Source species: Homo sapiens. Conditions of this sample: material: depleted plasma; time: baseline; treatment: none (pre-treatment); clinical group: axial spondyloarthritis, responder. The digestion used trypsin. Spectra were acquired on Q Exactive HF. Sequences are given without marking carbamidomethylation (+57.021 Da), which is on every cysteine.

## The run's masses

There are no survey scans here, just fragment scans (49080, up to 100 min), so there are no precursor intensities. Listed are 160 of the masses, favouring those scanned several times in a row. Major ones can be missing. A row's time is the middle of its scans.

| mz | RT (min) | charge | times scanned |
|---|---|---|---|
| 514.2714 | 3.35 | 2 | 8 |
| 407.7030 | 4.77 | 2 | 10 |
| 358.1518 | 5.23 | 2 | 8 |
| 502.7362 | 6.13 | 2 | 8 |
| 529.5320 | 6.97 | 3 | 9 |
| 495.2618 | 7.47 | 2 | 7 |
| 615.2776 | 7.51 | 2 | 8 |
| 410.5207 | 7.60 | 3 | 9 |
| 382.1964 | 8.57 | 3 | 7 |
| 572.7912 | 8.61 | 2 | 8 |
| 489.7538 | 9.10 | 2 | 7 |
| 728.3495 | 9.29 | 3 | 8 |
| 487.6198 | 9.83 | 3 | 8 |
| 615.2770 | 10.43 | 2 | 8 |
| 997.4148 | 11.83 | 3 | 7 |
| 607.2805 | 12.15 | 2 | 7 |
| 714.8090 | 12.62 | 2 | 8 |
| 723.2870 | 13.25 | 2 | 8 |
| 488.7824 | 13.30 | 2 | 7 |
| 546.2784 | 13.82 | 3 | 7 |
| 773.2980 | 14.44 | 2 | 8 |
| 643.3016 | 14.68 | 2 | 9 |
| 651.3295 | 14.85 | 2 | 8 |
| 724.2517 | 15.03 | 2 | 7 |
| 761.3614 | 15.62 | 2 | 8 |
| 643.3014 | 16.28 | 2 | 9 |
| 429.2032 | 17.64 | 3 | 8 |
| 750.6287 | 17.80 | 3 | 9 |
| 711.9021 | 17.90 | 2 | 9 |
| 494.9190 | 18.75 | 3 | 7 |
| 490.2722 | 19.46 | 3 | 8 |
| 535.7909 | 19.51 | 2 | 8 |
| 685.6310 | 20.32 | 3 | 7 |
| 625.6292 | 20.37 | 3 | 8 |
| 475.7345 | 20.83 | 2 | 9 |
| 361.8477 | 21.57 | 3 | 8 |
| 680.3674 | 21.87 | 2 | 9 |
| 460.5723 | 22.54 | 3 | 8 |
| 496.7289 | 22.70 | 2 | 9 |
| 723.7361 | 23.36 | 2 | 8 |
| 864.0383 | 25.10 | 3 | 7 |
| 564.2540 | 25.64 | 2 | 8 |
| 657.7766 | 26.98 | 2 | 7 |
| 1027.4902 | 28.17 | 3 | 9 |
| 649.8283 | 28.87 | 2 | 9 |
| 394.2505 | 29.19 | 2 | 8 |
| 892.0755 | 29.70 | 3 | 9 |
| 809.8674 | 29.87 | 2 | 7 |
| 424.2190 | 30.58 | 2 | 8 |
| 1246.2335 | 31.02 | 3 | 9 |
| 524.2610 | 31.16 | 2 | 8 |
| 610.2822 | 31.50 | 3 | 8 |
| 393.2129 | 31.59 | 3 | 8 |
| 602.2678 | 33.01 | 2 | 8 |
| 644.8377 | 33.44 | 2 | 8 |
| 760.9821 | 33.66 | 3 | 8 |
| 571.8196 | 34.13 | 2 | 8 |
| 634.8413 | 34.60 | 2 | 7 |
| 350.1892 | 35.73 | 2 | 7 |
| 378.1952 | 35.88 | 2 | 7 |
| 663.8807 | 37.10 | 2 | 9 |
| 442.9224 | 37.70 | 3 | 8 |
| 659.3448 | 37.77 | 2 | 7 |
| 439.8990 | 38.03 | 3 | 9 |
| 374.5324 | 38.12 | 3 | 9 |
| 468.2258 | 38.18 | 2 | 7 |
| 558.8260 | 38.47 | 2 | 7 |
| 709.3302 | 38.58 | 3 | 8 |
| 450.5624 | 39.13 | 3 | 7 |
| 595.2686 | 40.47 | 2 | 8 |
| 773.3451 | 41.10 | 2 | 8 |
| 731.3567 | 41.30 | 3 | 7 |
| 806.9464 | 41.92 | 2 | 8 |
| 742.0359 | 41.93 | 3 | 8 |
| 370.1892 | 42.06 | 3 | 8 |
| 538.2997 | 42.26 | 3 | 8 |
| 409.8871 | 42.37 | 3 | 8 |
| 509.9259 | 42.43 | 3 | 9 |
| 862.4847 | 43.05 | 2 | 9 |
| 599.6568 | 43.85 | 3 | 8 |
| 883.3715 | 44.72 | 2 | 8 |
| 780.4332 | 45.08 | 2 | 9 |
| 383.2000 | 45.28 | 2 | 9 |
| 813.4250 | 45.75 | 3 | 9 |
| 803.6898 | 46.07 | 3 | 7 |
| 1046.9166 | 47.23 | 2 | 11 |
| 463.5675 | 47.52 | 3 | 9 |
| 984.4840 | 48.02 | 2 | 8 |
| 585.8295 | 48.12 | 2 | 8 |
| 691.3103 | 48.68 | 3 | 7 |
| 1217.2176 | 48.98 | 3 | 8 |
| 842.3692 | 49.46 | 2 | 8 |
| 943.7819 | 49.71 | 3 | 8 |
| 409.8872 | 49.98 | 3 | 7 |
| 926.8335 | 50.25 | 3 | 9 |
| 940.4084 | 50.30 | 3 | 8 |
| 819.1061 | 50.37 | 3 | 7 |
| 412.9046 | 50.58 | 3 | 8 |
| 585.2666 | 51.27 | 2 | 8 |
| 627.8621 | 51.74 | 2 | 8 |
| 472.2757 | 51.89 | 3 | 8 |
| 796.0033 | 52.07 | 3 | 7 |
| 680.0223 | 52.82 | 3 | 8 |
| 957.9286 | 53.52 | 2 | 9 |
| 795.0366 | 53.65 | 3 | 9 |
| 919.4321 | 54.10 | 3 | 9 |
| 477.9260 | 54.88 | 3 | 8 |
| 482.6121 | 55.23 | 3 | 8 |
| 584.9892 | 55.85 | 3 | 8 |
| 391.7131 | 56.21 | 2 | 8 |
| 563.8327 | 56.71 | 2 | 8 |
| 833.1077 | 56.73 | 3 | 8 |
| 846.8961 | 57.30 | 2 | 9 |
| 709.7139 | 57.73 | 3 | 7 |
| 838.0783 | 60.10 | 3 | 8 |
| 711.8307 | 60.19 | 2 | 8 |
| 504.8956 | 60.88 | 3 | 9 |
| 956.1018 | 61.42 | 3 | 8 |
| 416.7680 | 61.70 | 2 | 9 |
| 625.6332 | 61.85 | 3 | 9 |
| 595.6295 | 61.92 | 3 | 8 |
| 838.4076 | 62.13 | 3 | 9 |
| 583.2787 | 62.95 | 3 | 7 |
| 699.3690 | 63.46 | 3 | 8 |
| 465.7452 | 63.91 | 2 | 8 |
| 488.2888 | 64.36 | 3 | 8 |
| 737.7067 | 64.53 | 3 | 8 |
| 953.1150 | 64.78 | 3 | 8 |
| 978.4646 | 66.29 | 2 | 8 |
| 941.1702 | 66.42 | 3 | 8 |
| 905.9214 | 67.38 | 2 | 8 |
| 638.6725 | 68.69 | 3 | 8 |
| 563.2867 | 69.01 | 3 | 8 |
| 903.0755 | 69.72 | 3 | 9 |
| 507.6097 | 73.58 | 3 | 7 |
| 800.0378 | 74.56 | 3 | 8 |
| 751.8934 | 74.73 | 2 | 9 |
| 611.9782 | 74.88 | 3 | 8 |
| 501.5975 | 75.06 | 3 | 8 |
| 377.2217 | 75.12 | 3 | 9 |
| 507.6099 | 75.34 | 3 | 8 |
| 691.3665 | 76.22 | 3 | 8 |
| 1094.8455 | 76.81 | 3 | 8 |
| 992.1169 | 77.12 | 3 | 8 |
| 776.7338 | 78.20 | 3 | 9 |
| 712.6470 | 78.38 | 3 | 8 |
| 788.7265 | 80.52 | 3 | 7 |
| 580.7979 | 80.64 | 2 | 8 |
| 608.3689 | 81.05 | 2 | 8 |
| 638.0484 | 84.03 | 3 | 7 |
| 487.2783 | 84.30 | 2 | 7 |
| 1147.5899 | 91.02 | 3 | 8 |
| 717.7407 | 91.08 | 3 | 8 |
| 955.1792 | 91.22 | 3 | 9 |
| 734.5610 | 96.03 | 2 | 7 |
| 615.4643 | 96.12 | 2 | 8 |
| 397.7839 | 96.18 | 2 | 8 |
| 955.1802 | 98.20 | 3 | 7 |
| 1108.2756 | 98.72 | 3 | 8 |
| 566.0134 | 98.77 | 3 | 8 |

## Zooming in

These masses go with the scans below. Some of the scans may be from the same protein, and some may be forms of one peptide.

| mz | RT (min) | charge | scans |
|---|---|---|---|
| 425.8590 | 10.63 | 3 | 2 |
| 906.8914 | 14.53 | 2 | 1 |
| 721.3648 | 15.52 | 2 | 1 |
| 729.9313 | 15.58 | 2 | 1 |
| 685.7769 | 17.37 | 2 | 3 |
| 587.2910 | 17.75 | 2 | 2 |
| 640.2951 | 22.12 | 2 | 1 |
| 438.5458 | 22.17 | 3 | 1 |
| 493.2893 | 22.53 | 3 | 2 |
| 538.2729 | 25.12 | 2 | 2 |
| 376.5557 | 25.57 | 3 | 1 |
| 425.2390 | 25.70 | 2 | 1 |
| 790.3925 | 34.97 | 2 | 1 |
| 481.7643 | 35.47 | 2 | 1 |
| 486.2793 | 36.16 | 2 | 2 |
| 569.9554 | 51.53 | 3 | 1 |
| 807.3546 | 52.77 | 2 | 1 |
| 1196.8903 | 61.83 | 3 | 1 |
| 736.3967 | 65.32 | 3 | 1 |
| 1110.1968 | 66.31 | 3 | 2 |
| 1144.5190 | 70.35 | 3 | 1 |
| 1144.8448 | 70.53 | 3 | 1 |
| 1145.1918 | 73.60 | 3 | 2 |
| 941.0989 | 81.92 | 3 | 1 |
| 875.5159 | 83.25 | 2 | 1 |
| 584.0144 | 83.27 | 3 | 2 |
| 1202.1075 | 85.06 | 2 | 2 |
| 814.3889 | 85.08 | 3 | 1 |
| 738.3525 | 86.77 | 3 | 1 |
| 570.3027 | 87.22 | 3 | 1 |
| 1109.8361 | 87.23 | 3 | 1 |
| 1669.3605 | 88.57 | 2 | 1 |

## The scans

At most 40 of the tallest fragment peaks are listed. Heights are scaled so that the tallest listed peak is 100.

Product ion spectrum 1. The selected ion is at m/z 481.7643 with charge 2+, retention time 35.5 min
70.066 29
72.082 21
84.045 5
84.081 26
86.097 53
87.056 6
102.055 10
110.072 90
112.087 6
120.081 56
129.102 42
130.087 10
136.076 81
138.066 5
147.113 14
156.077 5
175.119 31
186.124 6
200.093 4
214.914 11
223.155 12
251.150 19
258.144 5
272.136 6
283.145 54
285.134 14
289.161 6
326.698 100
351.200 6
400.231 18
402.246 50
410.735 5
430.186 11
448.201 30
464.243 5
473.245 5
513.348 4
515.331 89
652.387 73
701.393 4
Top hit: YFHLINR (prob. 0.99)
From: Dopamine beta-hydroxylase (DBH, P09172)
Assignments: 175.119 [y1], 289.161 [y2], 402.246 [y3], 515.331 [y4], 652.387 [y5], 326.698 [y5++], 400.231 [y6++], 448.201 [b3], 272.136 [y2-NH3], 430.186 [b3-H2O], 283.145 [a2], 473.245 [prec-NH3++], 223.155 [int(HL-CO)], 251.150 [int(HL)], 285.134 [int(FH)], 86.097 [L/I immonium], 87.056 [N immonium], 110.072 [H immonium], 112.087 [R-NH3 immonium], 120.081 [F immonium], 136.076 [Y immonium]

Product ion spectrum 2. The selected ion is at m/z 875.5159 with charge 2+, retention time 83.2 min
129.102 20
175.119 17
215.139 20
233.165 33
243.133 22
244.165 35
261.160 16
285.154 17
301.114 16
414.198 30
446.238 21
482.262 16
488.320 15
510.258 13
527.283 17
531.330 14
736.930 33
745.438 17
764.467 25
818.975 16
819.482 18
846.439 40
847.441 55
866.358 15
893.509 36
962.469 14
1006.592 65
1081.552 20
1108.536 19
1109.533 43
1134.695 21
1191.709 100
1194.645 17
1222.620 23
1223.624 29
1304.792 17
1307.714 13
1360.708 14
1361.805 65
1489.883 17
Top hit: LFQGLGKLEYLLLSR (prob. 0.99)
From: Insulin-like growth factor-binding protein complex acid labile subunit (IGFALS, P35858)
Assignments: 175.119 [y1], 488.320 [y4], 764.467 [y6], 893.509 [y7], 1006.592 [y8], 1134.695 [y9], 1191.709 [y10], 1304.792 [y11], 1361.805 [y12], 1489.883 [y13], 745.438 [y13++], 818.975 [y14++], 261.160 [b2], 446.238 [b4], 736.930 [y13-NH3++], 233.165 [a2], 215.139 [int(LE-CO)], 243.133 [int(LE)], 819.482 [y14++ isotope]

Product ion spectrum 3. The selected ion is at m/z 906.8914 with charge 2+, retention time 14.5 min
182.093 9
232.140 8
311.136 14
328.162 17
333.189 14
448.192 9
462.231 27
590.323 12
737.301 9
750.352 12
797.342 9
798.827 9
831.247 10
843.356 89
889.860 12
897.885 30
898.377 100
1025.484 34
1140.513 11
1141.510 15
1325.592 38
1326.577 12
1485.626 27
Top hit: QAQCGQDFQCKETGR (prob. 0.99)
From: Complement component C8 alpha chain (C8A, P07357)
Assignments: 232.140 [y2], 333.189 [y3], 462.231 [y4], 590.323 [y5], 750.352 [y6], 1025.484 [y8], 1140.513 [y9], 1325.592 [y11], 1485.626 [y12], 328.162 [b3], 798.827 [y13-NH3++], 182.093 [b2-H2O], 311.136 [b3-NH3], 897.885 [prec-H2O++], 898.377 [prec-NH3++], 1141.510 [y9 isotope]

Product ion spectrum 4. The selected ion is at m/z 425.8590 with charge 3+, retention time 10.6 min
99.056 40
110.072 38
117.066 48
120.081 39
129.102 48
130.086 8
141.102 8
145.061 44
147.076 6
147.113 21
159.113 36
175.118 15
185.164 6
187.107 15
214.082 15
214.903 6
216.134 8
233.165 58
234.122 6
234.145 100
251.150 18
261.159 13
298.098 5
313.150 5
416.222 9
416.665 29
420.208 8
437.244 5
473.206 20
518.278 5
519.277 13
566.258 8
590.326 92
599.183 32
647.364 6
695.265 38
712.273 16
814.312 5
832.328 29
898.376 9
Top hit: GSSVIHCDADSK (prob. 0.99)
From: C4b-binding protein alpha chain (C4BPA, P04003)
Assignments: 147.113 [y1], 234.145 [y2], 420.208 [y4], 695.265 [y6], 832.328 [y7], 416.665 [y7++], 473.206 [y8++], 566.258 [y10++], 145.061 [b2], 129.102 [y1-H2O], 130.086 [y1-NH3], 216.134 [y2-H2O], 814.312 [y7-H2O], 214.082 [b3-H2O], 313.150 [b4-H2O], 117.066 [a2], 159.113 [int(SV-CO)], 187.107 [int(SV)], 251.150 [int(IH)], 298.098 [int(HC)], 110.072 [H immonium]

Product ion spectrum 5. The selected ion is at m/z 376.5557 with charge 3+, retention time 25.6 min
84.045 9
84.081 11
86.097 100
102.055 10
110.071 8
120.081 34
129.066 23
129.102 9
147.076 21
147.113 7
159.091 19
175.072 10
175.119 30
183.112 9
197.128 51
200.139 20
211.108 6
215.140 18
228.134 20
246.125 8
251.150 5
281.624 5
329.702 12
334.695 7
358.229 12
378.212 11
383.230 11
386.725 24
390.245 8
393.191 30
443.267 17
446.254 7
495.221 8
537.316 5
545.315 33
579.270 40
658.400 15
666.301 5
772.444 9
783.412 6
Top hit: EILNINQKR (prob. 0.99)
From: Complement C2 (C2, P06681)
Assignments: 175.119 [y1], 545.315 [y4], 658.400 [y5], 329.702 [y5++], 772.444 [y6], 386.725 [y6++], 443.267 [y7++], 378.212 [y6-NH3++], 102.055 [a1], 215.140 [a2], 200.139 [int(LN-CO)], 228.134 [int(LN)], 84.045 [E-H2O immonium], 84.081 [K-NH3 immonium], 86.097 [L/I immonium]

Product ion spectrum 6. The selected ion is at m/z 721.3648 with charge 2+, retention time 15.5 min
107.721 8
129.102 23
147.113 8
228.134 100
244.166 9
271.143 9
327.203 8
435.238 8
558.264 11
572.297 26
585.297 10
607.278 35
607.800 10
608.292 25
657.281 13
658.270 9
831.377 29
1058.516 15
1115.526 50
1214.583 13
Top hit: INVGGGLSGDHCKK (prob. 0.99)
From: Complement component C8 alpha chain (C8A, P07357)
Assignments: 147.113 [y1], 435.238 [y3], 572.297 [y4], 831.377 [y7], 1115.526 [y11], 558.264 [y11++], 1214.583 [y12], 607.800 [y12++], 228.134 [b2], 327.203 [b3], 129.102 [y1-H2O]

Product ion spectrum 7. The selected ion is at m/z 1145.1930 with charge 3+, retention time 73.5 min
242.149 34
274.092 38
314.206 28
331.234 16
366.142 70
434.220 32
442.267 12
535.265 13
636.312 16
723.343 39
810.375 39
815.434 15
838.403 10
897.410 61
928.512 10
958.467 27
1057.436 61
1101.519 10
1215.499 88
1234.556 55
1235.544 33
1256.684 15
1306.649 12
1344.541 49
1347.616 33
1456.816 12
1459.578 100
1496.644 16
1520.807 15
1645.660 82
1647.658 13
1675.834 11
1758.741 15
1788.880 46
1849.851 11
Top hit: SLLQPNKFGGTICSGDIWDQ[Deamidated]ASCSSSTTCVR (prob. 0.99)
From: Complement component C8 alpha chain (C8A, P07357)
Assignments: 434.220 [y3], 535.265 [y4], 636.312 [y5], 723.343 [y6], 810.375 [y7], 897.410 [y8], 1057.436 [y9], 1215.499 [y11], 1344.541 [y12], 1459.578 [y13], 1645.660 [y14], 1758.741 [y15], 1496.644 [y27++], 314.206 [b3], 442.267 [b4], 928.512 [b8], 1256.684 [b12], 1675.834 [b16], 838.403 [b16++], 1788.880 [b17], 1101.519 [b20-NH3++], 242.149 [int(LQ)]

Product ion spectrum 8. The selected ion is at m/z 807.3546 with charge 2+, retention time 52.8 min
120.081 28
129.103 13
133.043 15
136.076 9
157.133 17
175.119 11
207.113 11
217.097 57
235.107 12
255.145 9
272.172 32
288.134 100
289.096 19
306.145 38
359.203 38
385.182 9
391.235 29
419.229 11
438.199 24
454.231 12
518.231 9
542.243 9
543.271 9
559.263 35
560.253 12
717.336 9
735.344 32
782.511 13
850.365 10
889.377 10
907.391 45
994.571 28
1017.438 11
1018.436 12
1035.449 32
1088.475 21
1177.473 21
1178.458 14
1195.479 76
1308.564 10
Top hit: FSAICQGDGTW[Dioxidation]SPR (prob. 0.85)
From: C4b-binding protein alpha chain (C4BPA, P04003)
Assignments: 175.119 [y1], 272.172 [y2], 359.203 [y3], 735.344 [y6], 850.365 [y7], 907.391 [y8], 1035.449 [y9], 518.231 [y9++], 1195.479 [y10], 1308.564 [y11], 235.107 [b2], 306.145 [b3], 419.229 [b4], 255.145 [y2-NH3], 559.263 [y4-H2O], 717.336 [y6-H2O], 889.377 [y8-H2O], 1017.438 [y9-H2O], 1177.473 [y10-H2O], 1178.458 [y10-NH3], 217.097 [b2-H2O], 288.134 [b3-H2O], 207.113 [a2], 391.235 [a4], 289.096 [int(CQ)], 120.081 [F immonium], 133.043 [C(cam) immonium], 1018.436 [y9-H2O isotope]

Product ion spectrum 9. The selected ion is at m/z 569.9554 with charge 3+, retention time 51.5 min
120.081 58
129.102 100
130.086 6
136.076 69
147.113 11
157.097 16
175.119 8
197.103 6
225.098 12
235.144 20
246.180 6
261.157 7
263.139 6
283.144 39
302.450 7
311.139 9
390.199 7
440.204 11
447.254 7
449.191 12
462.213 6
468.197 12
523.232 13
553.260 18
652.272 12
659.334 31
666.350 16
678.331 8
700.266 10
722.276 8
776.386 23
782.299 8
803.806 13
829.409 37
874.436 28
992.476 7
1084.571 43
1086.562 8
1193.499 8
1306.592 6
Top hit: GVGWSHPLPQ[Deamidated]CEIVK (prob. 0.85)
From: C4b-binding protein alpha chain (C4BPA, P04003)
Assignments: 147.113 [y1], 246.180 [y2], 874.436 [y7], 1084.571 [y9], 776.386 [y13++], 157.097 [b2], 130.086 [y1-NH3], 129.102 [a2], 468.197 [int(GWSH)]

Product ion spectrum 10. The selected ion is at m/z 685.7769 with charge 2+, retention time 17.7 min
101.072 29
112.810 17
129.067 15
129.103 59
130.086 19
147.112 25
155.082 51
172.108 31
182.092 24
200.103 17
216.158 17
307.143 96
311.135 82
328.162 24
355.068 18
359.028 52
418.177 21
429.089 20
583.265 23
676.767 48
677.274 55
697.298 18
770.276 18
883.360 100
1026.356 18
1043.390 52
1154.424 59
Compared with scan 3, this peptide measures about 442.23 Da lighter. Recurring here: scan 3's b3. Moved by the same mass: scan 3's y11 to 883.360 (y7 here), y12 to 1043.390 (y8 here).
Top hit: QAQCGQ[Deamidated]DFQCK (prob. 0.65) / QAQCGQDFQ[Deamidated]CK (prob. 0.35)
From: Complement component C8 alpha chain (C8A, P07357)
Assignments (first sequence): 147.112 [y1], 307.143 [y2], 697.298 [y5], 883.360 [y7], 1043.390 [y8], 200.103 [b2], 328.162 [b3], 129.103 [y1-H2O], 130.086 [y1-NH3], 418.177 [y3-NH3], 1026.356 [y8-NH3], 1154.424 [y9-NH3], 182.092 [b2-H2O], 311.135 [b3-NH3], 101.072 [a1], 172.108 [a2], 676.767 [prec-H2O++], 677.274 [prec-H2O++ isotope]

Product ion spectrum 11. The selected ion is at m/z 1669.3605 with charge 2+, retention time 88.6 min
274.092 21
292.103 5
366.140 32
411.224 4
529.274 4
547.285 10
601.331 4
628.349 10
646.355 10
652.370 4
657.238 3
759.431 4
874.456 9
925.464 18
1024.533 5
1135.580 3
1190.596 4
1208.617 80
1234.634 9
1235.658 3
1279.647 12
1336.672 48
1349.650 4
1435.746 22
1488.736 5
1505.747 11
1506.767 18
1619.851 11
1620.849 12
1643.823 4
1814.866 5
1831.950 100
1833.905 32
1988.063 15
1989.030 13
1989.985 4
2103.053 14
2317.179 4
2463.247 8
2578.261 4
Top hit: FGSALAVLDFNVDGVPDLAVGAPSVGSEQLTYK with an M+1 precursor (prob. 0.99)
From: Phosphatidylinositol-glycan-specific phospholipase D (GPLD1, P80108)
Assignments: 411.224 [y3], 652.370 [y5], 925.464 [y8], 1024.533 [y9], 1208.617 [y11], 1279.647 [y12], 1336.672 [y13], 1435.746 [y14], 1506.767 [y15], 1619.851 [y16], 1831.950 [y18], 1988.063 [y20], 2103.053 [y21], 2463.247 [y24], 2578.261 [y25], 547.285 [b6], 646.355 [b7], 759.431 [b8], 874.456 [b9], 1135.580 [b11], 1234.634 [b12], 1349.650 [b13], 1505.747 [b15], 1190.596 [y11-H2O], 529.274 [b6-H2O], 628.349 [b7-H2O], 1488.736 [b15-NH3], 1620.849 [y16 isotope]

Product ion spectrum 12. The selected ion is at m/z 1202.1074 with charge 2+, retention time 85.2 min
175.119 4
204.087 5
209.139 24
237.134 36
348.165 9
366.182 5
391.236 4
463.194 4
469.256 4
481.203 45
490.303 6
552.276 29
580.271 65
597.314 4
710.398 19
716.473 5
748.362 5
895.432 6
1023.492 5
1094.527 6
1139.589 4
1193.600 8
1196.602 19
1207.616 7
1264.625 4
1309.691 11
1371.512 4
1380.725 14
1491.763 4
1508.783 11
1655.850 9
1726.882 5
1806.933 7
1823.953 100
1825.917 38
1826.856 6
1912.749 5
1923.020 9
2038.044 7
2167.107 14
Top hit: HVEDVPAFQALGSLNDLQFFR (prob. 0.99)
From: Zinc-alpha-2-glycoprotein (AZGP1, P25311)
Assignments: 175.119 [y1], 469.256 [y3], 597.314 [y4], 710.398 [y5], 1139.589 [y9], 1196.602 [y10], 1309.691 [y11], 1380.725 [y12], 1508.783 [y13], 1655.850 [y14], 1726.882 [y15], 1823.953 [y16], 1923.020 [y17], 2038.044 [y18], 2167.107 [y19], 237.134 [b2], 366.182 [b3], 481.203 [b4], 580.271 [b5], 748.362 [b7], 895.432 [b8], 1023.492 [b9], 1094.527 [b10], 1207.616 [b11], 1264.625 [b12], 1491.763 [y13-NH3], 348.165 [b3-H2O], 463.194 [b4-H2O], 209.139 [a2], 552.276 [a5], 1193.600 [prec-NH3++]

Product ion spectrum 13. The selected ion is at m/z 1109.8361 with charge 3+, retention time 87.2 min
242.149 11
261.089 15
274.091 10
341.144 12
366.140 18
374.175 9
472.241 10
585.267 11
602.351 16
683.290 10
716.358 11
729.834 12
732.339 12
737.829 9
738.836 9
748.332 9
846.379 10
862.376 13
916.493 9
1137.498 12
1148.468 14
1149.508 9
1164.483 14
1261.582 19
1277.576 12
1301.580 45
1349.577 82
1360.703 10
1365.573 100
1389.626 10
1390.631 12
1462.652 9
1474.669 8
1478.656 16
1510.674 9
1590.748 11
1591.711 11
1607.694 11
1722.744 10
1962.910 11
Top hit: KDDIMLDEGMLQSLMELPDQYNYGM[Oxidation]YAK (prob. 0.85)
From: Complement component C8 alpha chain (C8A, P07357)
Assignments: 585.267 [y5], 748.332 [y6], 862.376 [y7], 1365.573 [y11], 683.290 [y11++], 1478.656 [y12], 1607.694 [y13], 472.241 [b4], 716.358 [b6], 1261.582 [b11], 1389.626 [b12], 738.836 [b13++], 1962.910 [b17], 1301.580 [y11-CH4SO], 341.144 [b3-H2O], 729.834 [b13-H2O++], 242.149 [int(LQ)], 261.089 [int(ME)], 374.175 [int(LME)], 1390.631 [b12 isotope]

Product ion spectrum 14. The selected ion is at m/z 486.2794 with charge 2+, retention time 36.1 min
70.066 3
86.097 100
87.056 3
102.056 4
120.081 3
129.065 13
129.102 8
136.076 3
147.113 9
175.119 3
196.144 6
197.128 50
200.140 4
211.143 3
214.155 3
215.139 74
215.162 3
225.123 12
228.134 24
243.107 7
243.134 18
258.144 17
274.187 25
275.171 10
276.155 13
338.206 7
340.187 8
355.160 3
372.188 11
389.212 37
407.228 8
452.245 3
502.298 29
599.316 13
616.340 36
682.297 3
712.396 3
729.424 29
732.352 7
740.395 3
Against scan 5, this peptide measures about 156.10 Da lighter. Moved by the same mass: scan 5's y4 to 389.212 (y3 here), y5 to 502.298 (y4 here), y6 to 616.340 (y5 here).
Top hit: EILNINQK (prob. 0.99)
From: Complement C2 (C2, P06681)
Assignments: 147.113 [y1], 275.171 [y2], 389.212 [y3], 502.298 [y4], 616.340 [y5], 729.424 [y6], 243.134 [b2], 129.102 [y1-H2O], 258.144 [y2-NH3], 372.188 [y3-NH3], 599.316 [y5-NH3], 712.396 [y6-NH3], 225.123 [b2-H2O], 338.206 [b3-H2O], 452.245 [b4-H2O], 102.056 [a1], 215.139 [a2], 200.140 [int(LN-CO)], 228.134 [int(LN)], 243.107 [int(NQ)], 86.097 [L/I immonium], 87.056 [N immonium]

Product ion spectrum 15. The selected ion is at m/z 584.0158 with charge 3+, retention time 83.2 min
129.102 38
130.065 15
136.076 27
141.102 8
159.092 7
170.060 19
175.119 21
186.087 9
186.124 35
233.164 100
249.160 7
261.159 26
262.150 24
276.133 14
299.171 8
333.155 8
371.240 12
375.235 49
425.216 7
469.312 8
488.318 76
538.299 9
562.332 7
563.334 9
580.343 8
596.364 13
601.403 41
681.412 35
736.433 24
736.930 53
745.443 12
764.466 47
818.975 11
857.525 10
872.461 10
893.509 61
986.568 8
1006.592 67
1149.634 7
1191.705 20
Same neutral mass as scan 2, at another charge and at about the same time. The peaks in common include scan 2's y1, y4, y6, y7, y8, y10, y13++ and y14++.
Top hit: LFQGLGKLEYLLLSR (prob. 0.99)
From: Insulin-like growth factor-binding protein complex acid labile subunit (IGFALS, P35858)
Assignments: 175.119 [y1], 262.150 [y2], 375.235 [y3], 488.318 [y4], 601.403 [y5], 764.466 [y6], 893.509 [y7], 1006.592 [y8], 1191.705 [y10], 596.364 [y10++], 681.412 [y12++], 745.443 [y13++], 818.975 [y14++], 261.159 [b2], 857.525 [b8], 986.568 [b9], 1149.634 [b10], 736.930 [y13-NH3++], 736.433 [b13-NH3++], 233.164 [a2], 186.087 [int(QG)], 186.124 [int(GK)], 276.133 [int(FQ)], 299.171 [int(QGL)], 333.155 [int(FQG)], 136.076 [Y immonium]

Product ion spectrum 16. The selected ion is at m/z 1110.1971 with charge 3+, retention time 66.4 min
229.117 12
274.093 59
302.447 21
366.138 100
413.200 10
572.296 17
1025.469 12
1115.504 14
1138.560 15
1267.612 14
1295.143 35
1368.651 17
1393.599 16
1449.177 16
Top hit: DITTCFGGSLGIQYEDKINVGGGLSGDHCKK with an M+2 precursor (prob. 0.45) / DITTCFGGSLGIQYEDKIN[Deamidated]VGGGLSGDHCKK with an M+1 precursor (prob. 0.10)
From: Complement component C8 alpha chain (C8A, P07357), if the peptide is right
Assignments (first sequence): 572.296 [y4], 1115.504 [y11], 1295.143 [y25++], 1368.651 [y26++], 229.117 [b2], 413.200 [b4-H2O]

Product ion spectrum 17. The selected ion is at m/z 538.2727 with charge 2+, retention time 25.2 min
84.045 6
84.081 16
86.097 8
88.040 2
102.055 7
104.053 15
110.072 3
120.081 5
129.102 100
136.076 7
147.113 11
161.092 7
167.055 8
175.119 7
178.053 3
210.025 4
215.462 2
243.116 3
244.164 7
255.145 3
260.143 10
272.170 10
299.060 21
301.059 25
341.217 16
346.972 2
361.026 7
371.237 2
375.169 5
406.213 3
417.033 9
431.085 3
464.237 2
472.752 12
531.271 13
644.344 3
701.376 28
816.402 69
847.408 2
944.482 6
Top hit: MKDGLCVPR (prob. 0.99)
From: Apolipoprotein M (APOM, O95445)
Assignments: 175.119 [y1], 272.170 [y2], 371.237 [y3], 531.271 [y4], 701.376 [y6], 816.402 [y7], 472.752 [y8++], 260.143 [b2], 375.169 [b3], 255.145 [y2-NH3], 464.237 [y8-NH3++], 243.116 [b2-NH3], 84.081 [K-NH3 immonium], 86.097 [L/I immonium], 88.040 [D immonium], 104.053 [M immonium]

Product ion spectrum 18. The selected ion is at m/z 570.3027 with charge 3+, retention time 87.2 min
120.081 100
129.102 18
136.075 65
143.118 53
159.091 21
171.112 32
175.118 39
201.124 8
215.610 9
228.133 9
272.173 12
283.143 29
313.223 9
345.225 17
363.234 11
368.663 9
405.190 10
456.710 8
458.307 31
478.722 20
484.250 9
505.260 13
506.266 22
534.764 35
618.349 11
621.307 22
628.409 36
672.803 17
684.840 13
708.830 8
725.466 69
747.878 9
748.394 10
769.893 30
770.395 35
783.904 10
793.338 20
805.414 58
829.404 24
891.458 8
Top hit: VAGLLEDTFPGLLGLR plus a calcium ion in place of two protons (+37.947 Da), site not determined (prob. 0.90)
From: Insulin-like growth factor-binding protein complex acid labile subunit (IGFALS, P35858)
Assignments: 175.118 [y1], 345.225 [y3], 458.307 [y4], 628.409 [y6], 725.466 [y7], 363.234 [y7++], 684.840 [y12++], 769.893 [y14++], 805.414 [y15++], 171.112 [b2], 228.133 [b3], 143.118 [a2], 120.081 [F immonium], 770.395 [y14++ isotope]

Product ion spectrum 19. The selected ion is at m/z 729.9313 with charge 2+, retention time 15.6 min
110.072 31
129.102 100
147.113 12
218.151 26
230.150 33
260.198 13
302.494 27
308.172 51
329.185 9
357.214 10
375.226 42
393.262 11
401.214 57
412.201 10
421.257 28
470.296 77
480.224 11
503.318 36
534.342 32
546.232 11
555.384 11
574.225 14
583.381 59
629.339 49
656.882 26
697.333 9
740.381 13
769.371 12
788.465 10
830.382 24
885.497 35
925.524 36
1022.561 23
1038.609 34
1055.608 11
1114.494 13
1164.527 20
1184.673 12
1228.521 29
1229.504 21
Top hit: LGHLLHIRDEKK (prob. 0.99)
From: Phosphatidylinositol-glycan-specific phospholipase D (GPLD1, P80108)
Assignments: 147.113 [y1], 788.465 [y6], 925.524 [y7], 1038.609 [y8], 308.172 [b3], 421.257 [b4], 534.342 [b5], 1055.608 [b9], 656.882 [b11++], 129.102 [y1-H2O], 393.262 [a4], 110.072 [H immonium]
Likely co-fragmented peptide: GTDYHKQPWQAK (2+), giving 218.151 [y2], 574.225 [b5], 629.339 [y5], 830.382 [b7], 885.497 [y7], 1022.561 [y8]

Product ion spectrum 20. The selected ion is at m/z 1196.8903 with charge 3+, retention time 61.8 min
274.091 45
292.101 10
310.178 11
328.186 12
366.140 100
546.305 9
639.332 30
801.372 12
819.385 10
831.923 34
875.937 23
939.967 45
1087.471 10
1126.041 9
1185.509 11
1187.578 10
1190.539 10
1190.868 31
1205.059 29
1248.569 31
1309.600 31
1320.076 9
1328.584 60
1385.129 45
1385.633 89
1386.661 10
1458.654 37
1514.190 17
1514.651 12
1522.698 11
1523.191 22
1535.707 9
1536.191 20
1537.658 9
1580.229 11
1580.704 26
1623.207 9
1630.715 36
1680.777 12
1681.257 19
Top hit: EVVTDQFLCSGTQEDESPCKGESGGAVFLERR with an M+1 precursor (prob. 0.90)
From: Complement C2 (C2, P06681)
Assignments: 546.305 [y10++], 639.332 [y12++], 831.923 [y15++], 939.967 [y17++], 1126.041 [y20++], 1205.059 [y22++], 1248.569 [y23++], 1328.584 [y24++], 1385.129 [y25++], 1458.654 [y26++], 1522.698 [y27++], 1580.229 [y28++], 1630.715 [y29++], 328.186 [b3], 819.385 [b7], 1320.076 [y24-NH3++], 1514.190 [y27-NH3++], 310.178 [b3-H2O], 801.372 [b7-H2O], 1190.539 [prec-H2O+++], 1190.868 [prec-NH3+++], 1385.633 [y25++ isotope], 1523.191 [y27++ isotope]

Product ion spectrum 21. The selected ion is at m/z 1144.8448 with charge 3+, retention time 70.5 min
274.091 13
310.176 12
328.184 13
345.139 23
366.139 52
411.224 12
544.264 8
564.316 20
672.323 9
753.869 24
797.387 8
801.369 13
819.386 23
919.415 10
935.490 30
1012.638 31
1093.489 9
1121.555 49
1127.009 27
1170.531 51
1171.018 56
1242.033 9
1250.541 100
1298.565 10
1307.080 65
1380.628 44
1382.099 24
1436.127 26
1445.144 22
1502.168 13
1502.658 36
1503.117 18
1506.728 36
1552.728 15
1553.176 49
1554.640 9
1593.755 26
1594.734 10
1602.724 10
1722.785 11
Top hit: EVVTDQFLCSGTQEDESPCKGESGGAVFLER with an M+1 precursor (prob. 0.65) / EVVTDQ[Deamidated]FLCSGTQEDESPCKGESGGAVFLER (prob. 0.20)
From: Complement C2 (C2, P06681)
Assignments (first sequence): 564.316 [y4], 935.490 [y9], 1121.555 [y11], 1506.728 [y14], 753.869 [y14++], 1593.755 [y15], 797.387 [y15++], 1722.785 [y16], 919.415 [y17++], 1127.009 [y21++], 1170.531 [y22++], 1250.541 [y23++], 1307.080 [y24++], 1380.628 [y25++], 1502.168 [y27++], 328.184 [b3], 544.264 [b5], 672.323 [b6], 819.386 [b7], 1594.734 [b14], 1242.033 [y23-NH3++], 1298.565 [y24-NH3++], 1436.127 [y26-NH3++], 310.176 [b3-H2O], 411.224 [b4-H2O], 801.369 [b7-H2O], 345.139 [int(TDQ)], 1502.658 [y27++ isotope]

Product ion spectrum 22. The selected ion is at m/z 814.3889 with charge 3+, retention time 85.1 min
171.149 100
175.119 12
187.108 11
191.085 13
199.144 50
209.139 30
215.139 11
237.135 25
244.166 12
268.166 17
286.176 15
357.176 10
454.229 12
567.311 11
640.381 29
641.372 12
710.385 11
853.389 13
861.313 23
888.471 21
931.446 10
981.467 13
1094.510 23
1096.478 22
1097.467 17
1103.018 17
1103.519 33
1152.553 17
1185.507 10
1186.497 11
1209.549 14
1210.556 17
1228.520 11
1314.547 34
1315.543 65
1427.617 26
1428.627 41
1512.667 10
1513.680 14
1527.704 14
Top hit: HVEDVPAFQALGSLNDLQFFR plus a calcium ion in place of two protons (+37.947 Da), site not determined (prob. 0.40)
From: Zinc-alpha-2-glycoprotein (AZGP1, P25311), if the peptide is right
Assignments: 175.119 [y1], 931.446 [y16++], 1103.018 [y19++], 1152.553 [y20++], 237.135 [b2], 209.139 [a2], 1103.519 [y19++ isotope]

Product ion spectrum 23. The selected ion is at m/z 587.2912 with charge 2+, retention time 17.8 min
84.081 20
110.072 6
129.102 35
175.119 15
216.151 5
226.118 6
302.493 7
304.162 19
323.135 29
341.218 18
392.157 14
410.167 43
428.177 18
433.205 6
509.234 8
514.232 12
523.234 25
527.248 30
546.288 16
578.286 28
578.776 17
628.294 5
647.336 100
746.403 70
Top hit: KEEKPEEER (prob. 0.75)
From: Ryanodine receptor 1 (RYR1, P21817), if the peptide is right
Assignments: 175.119 [y1], 304.162 [y2], 433.205 [y3], 523.234 [y8++], 514.232 [y8-H2O++], 578.286 [prec-H2O++], 578.776 [prec-NH3++], 84.081 [K-NH3 immonium]

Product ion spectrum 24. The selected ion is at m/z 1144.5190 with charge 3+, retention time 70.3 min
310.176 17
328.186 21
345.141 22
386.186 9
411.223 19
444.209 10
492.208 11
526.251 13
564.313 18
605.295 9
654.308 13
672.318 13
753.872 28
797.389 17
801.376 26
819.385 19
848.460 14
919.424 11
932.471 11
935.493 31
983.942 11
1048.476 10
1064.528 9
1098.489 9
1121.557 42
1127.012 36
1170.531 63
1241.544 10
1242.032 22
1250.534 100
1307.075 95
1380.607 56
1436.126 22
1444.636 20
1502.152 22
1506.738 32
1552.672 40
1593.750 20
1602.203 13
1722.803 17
Top hit: EVVTDQFLCSGTQEDESPCKGESGGAVFLER (prob. 0.99)
From: Complement C2 (C2, P06681)
Assignments: 564.313 [y4], 848.460 [y8], 935.493 [y9], 1064.528 [y10], 1121.557 [y11], 1506.738 [y14], 753.872 [y14++], 1593.750 [y15], 797.389 [y15++], 1722.803 [y16], 919.424 [y17++], 983.942 [y18++], 1098.489 [y20++], 1127.012 [y21++], 1170.531 [y22++], 1250.534 [y23++], 1307.075 [y24++], 1380.607 [y25++], 1444.636 [y26++], 1502.152 [y27++], 1552.672 [y28++], 1602.203 [y29++], 328.186 [b3], 672.318 [b6], 819.385 [b7], 932.471 [b8], 1241.544 [y23-H2O++], 1242.032 [y23-NH3++], 1436.126 [y26-NH3++], 310.176 [b3-H2O], 411.223 [b4-H2O], 526.251 [b5-H2O], 654.308 [b6-H2O], 801.376 [b7-H2O], 345.141 [int(TDQ)], 386.186 [int(PCK)], 444.209 [int(VTDQ)], 492.208 [int(TDQF)]

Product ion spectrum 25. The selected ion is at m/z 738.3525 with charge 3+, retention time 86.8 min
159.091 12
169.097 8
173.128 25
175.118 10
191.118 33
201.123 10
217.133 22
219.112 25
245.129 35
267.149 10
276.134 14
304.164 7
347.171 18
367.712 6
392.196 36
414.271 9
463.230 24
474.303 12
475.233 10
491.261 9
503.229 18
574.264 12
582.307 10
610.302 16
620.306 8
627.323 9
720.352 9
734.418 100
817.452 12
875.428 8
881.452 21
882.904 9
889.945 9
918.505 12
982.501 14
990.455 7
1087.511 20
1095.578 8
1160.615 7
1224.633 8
Top hit: GVFFSVNSWTPDSMSFIYK with an M+1 precursor (prob. 0.60)
From: Phosphatidylinositol-glycan-specific phospholipase D (GPLD1, P80108), if the peptide is right
Assignments: 875.428 [y7], 990.455 [y8], 1087.511 [y9], 304.164 [b3], 159.091 [W immonium]

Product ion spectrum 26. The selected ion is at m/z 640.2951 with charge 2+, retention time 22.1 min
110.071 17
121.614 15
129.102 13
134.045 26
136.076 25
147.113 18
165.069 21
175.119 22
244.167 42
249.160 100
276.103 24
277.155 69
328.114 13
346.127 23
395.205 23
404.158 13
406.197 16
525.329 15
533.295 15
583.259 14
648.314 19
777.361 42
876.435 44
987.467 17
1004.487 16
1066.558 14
Top hit: M[Oxidation]QQVEN[Deamidated]GLSEK (prob. 0.98)
From: Plasma serine protease inhibitor (SERPINA5, P05154)
Assignments: 147.113 [y1], 533.295 [y5], 648.314 [y6], 777.361 [y7], 876.435 [y8], 1004.487 [y9], 276.103 [b2], 404.158 [b3], 129.102 [y1-H2O], 987.467 [y9-NH3]

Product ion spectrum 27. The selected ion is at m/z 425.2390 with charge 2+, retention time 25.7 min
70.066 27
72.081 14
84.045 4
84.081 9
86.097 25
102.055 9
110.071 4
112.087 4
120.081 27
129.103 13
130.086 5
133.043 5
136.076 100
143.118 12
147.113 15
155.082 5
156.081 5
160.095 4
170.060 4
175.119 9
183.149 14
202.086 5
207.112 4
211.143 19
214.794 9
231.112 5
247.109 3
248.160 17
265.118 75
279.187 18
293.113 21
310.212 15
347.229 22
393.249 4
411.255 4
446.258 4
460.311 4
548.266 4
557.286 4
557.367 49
Top hit: YEPIVTK (prob. 0.99)
From: Dopamine beta-hydroxylase (DBH, P09172)
Assignments: 147.113 [y1], 248.160 [y2], 347.229 [y3], 460.311 [y4], 557.367 [y5], 279.187 [y5++], 293.113 [b2], 129.103 [y1-H2O], 130.086 [y1-NH3], 265.118 [a2], 183.149 [int(PI-CO)], 211.143 [int(PI)], 310.212 [int(PIV)], 70.066 [P immonium], 72.081 [V immonium], 84.045 [E-H2O immonium], 84.081 [K-NH3 immonium], 86.097 [L/I immonium], 102.055 [E immonium], 136.076 [Y immonium]

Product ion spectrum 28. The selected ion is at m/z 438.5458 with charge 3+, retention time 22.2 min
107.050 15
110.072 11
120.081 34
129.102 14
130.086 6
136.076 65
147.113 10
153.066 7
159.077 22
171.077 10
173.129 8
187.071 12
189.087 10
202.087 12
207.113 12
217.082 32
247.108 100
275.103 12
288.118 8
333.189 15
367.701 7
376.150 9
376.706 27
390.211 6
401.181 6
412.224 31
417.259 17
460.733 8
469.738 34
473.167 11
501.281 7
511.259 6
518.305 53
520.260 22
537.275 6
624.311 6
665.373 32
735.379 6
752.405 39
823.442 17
Top hit: INVGGGLSGDHCK (prob. 0.60)
From: Complement component C8 alpha chain (C8A, P07357), if the peptide is right
Assignments: 147.113 [y1], 129.102 [y1-H2O], 130.086 [y1-NH3], 110.072 [H immonium]

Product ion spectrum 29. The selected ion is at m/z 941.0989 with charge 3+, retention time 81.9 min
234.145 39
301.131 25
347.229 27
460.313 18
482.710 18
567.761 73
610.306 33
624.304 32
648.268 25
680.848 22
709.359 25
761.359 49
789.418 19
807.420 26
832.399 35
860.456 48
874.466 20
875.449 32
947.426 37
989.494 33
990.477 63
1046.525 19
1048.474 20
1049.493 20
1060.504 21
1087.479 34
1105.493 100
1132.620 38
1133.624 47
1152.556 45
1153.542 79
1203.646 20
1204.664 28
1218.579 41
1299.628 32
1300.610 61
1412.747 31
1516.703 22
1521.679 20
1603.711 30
Top hit: YHFEALADTGISSEFYDN[Deamidated]ANDLLSK (prob. 0.45) / YHFEALADTGISSEFYDNAN[Deamidated]DLLSK (prob. 0.45)
From: Complement component C8 alpha chain (C8A, P07357)
Assignments (first sequence): 234.145 [y2], 347.229 [y3], 460.313 [y4], 875.449 [y8], 990.477 [y9], 1153.542 [y10], 1300.610 [y11], 1603.711 [y14], 301.131 [b2], 648.268 [b5], 761.359 [b6], 832.399 [b7], 947.426 [b8], 1048.474 [b9], 1105.493 [b10], 1218.579 [b11], 1521.679 [b14], 1087.479 [b10-H2O]

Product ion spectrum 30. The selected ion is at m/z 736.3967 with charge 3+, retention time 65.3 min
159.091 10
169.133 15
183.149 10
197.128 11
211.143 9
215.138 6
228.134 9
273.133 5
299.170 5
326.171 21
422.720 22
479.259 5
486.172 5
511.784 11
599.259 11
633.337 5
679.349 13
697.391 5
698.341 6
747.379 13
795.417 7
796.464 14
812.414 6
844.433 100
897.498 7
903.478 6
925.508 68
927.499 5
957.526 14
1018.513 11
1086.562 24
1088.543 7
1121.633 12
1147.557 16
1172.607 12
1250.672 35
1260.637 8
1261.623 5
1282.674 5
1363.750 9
Top hit: LNALREVQ[Deamidated]PVELPNCNLVK (prob. 0.99)
From: Serum paraoxonase/arylesterase 1 (PON1, P27169)
Assignments: 633.337 [y5], 747.379 [y6], 844.433 [y7], 422.720 [y7++], 957.526 [y8], 479.259 [y8++], 1086.562 [y9], 1282.674 [y11], 228.134 [b2], 299.170 [b3], 697.391 [b6], 796.464 [b7], 925.508 [b8], 511.784 [b9++], 1121.633 [b10], 1250.672 [b11], 1363.750 [b12], 169.133 [int(PV-CO)], 183.149 [int(LP-CO)], 197.128 [int(PV)], 211.143 [int(LP)], 326.171 [int(VQ[Deamidated]P)], 486.172 [int(PNCN)], 599.259 [int(PNCNL)]

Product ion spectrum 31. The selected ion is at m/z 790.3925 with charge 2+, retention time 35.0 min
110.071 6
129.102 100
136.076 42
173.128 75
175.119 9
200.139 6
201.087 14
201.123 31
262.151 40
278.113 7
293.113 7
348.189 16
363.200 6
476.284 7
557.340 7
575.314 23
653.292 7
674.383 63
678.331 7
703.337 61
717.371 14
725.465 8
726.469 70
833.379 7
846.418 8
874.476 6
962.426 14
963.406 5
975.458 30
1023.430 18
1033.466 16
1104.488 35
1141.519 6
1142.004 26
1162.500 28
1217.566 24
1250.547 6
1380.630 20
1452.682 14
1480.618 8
Top hit: KAYLEEECPATLR (prob. 0.99)
From: Zinc-alpha-2-glycoprotein (AZGP1, P25311)
Assignments: 175.119 [y1], 557.340 [y5], 717.371 [y6], 846.418 [y7], 975.458 [y8], 1104.488 [y9], 1217.566 [y10], 1380.630 [y11], 200.139 [b2], 363.200 [b3], 476.284 [b4], 1023.430 [b8], 703.337 [b12++], 348.189 [int(AYL)], 136.076 [Y immonium]

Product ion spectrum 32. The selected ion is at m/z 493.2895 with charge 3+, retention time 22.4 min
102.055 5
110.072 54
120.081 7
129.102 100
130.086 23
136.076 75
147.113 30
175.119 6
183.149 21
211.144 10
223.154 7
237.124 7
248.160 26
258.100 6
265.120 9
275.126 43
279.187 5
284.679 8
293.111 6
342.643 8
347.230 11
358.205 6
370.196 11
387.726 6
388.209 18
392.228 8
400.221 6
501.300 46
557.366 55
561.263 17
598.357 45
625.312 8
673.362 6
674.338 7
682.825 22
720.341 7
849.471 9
Compared with scan 27, the neutral mass is about 628.38 Da heavier. Recurring here: that scan's y1, y2, y3, y5 and y5++.
Top hit: HHIIKYEPIVTK (prob. 0.99)
From: Dopamine beta-hydroxylase (DBH, P09172)
Assignments: 147.113 [y1], 248.160 [y2], 347.230 [y3], 557.366 [y5], 279.187 [y5++], 849.471 [y7], 275.126 [b2], 388.209 [b3], 501.300 [b4], 129.102 [y1-H2O], 130.086 [y1-NH3], 370.196 [b3-H2O], 387.726 [b6-H2O++], 183.149 [int(PI-CO)], 211.144 [int(PI)], 265.120 [int(YE-CO)], 293.111 [int(YE)], 102.055 [E immonium], 110.072 [H immonium], 136.076 [Y immonium]

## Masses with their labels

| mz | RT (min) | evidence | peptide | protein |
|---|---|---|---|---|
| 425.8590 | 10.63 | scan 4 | GSSVIHCDADSK | C4BPA |
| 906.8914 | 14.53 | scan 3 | QAQCGQDFQCKETGR | C8A |
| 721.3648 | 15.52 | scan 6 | INVGGGLSGDHCKK | C8A |
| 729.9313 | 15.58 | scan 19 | LGHLLHIRDEKK | GPLD1 |
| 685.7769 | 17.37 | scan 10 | QAQCGQ[Deamidated]DFQCK (site uncertain) | C8A |
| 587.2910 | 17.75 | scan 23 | KEEKPEEER (uncertain) | RYR1, if the peptide is right |
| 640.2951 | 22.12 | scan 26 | M[Oxidation]QQVEN[Deamidated]GLSEK | SERPINA5 |
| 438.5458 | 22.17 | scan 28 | INVGGGLSGDHCK (uncertain) | C8A, if the peptide is right |
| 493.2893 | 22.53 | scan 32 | HHIIKYEPIVTK | DBH |
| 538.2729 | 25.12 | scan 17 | MKDGLCVPR | APOM |
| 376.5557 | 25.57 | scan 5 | EILNINQKR | C2 |
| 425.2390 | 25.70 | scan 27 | YEPIVTK | DBH |
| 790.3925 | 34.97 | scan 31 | KAYLEEECPATLR | AZGP1 |
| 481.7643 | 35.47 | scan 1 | YFHLINR | DBH |
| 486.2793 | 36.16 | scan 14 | EILNINQK | C2 |
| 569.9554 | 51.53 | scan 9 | GVGWSHPLPQ[Deamidated]CEIVK | C4BPA |
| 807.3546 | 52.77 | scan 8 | FSAICQGDGTW[Dioxidation]SPR | C4BPA |
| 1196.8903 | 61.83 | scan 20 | EVVTDQFLCSGTQEDESPCKGESGGAVFLERR with an M+1 precursor | C2 |
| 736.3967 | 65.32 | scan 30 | LNALREVQ[Deamidated]PVELPNCNLVK | PON1 |
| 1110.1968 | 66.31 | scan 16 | DITTCFGGSLGIQYEDKINVGGGLSGDHCKK with an M+2 precursor (only a guess) | C8A, if the peptide is right |
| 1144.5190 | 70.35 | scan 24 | EVVTDQFLCSGTQEDESPCKGESGGAVFLER | C2 |
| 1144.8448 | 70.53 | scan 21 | EVVTDQFLCSGTQEDESPCKGESGGAVFLER with an M+1 precursor (uncertain) | C2 |
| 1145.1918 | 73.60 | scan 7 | SLLQPNKFGGTICSGDIWDQ[Deamidated]ASCSSSTTCVR | C8A |
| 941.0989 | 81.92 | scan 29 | YHFEALADTGISSEFYDN[Deamidated]ANDLLSK (site uncertain) | C8A |
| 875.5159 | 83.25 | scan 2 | LFQGLGKLEYLLLSR | IGFALS |
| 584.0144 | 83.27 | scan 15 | LFQGLGKLEYLLLSR | IGFALS |
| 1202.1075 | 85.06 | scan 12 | HVEDVPAFQALGSLNDLQFFR | AZGP1 |
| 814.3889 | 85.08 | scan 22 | HVEDVPAFQALGSLNDLQFFR and a calcium ion in place of two protons (+37.947 Da), position not fixed by the fragments (only a guess) | AZGP1, if the peptide is right |
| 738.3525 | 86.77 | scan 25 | GVFFSVNSWTPDSMSFIYK with an M+1 precursor (uncertain) | GPLD1, if the peptide is right |
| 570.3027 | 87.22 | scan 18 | VAGLLEDTFPGLLGLR with a calcium ion in place of two protons (+37.947 Da); the site is not settled | IGFALS |
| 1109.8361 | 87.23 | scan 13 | KDDIMLDEGMLQSLMELPDQYNYGM[Oxidation]YAK | C8A |
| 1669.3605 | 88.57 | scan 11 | FGSALAVLDFNVDGVPDLAVGAPSVGSEQLTYK with an M+1 precursor | GPLD1 |

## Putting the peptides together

- Scans 1, 27 and 32: 3 peptides of Dopamine beta-hydroxylase (DBH, P09172). These scans cover residues 244-255 and 515-521 of its 617 residues.
- Scans 2, 15 and 18: 2 peptides of Insulin-like growth factor-binding protein complex acid labile subunit (IGFALS, P35858). These scans cover residues 278-293 and 453-467 of its 605 residues.
- Scans 3, 6, 7, 10, 13 and 29: 6 peptides of Complement component C8 alpha chain (C8A, P07357). These scans cover residues 62-107, 215-239, 305-332 and 388-401 of its 584 residues. Scans 16 and 28 may belong here too.
- Scans 4, 8 and 9: 3 peptides of C4b-binding protein alpha chain (C4BPA, P04003). These scans cover residues 160-174, 275-286 and 405-418 of its 597 residues.
- Scans 5, 14, 20, 21 and 24: 4 peptides of Complement C2 (C2, P06681). These scans cover residues 394-402 and 657-688 of its 752 residues.
- Scans 11 and 19: 2 peptides of Phosphatidylinositol-glycan-specific phospholipase D (GPLD1, P80108). These scans cover residues 450-482 and 608-619 of its 840 residues. Scan 25 may belong here too.
- Scans 12 and 31: 2 peptides of Zinc-alpha-2-glycoprotein (AZGP1, P25311). These scans cover residues 40-60 and 179-191 of its 298 residues. Scan 22 may belong here too.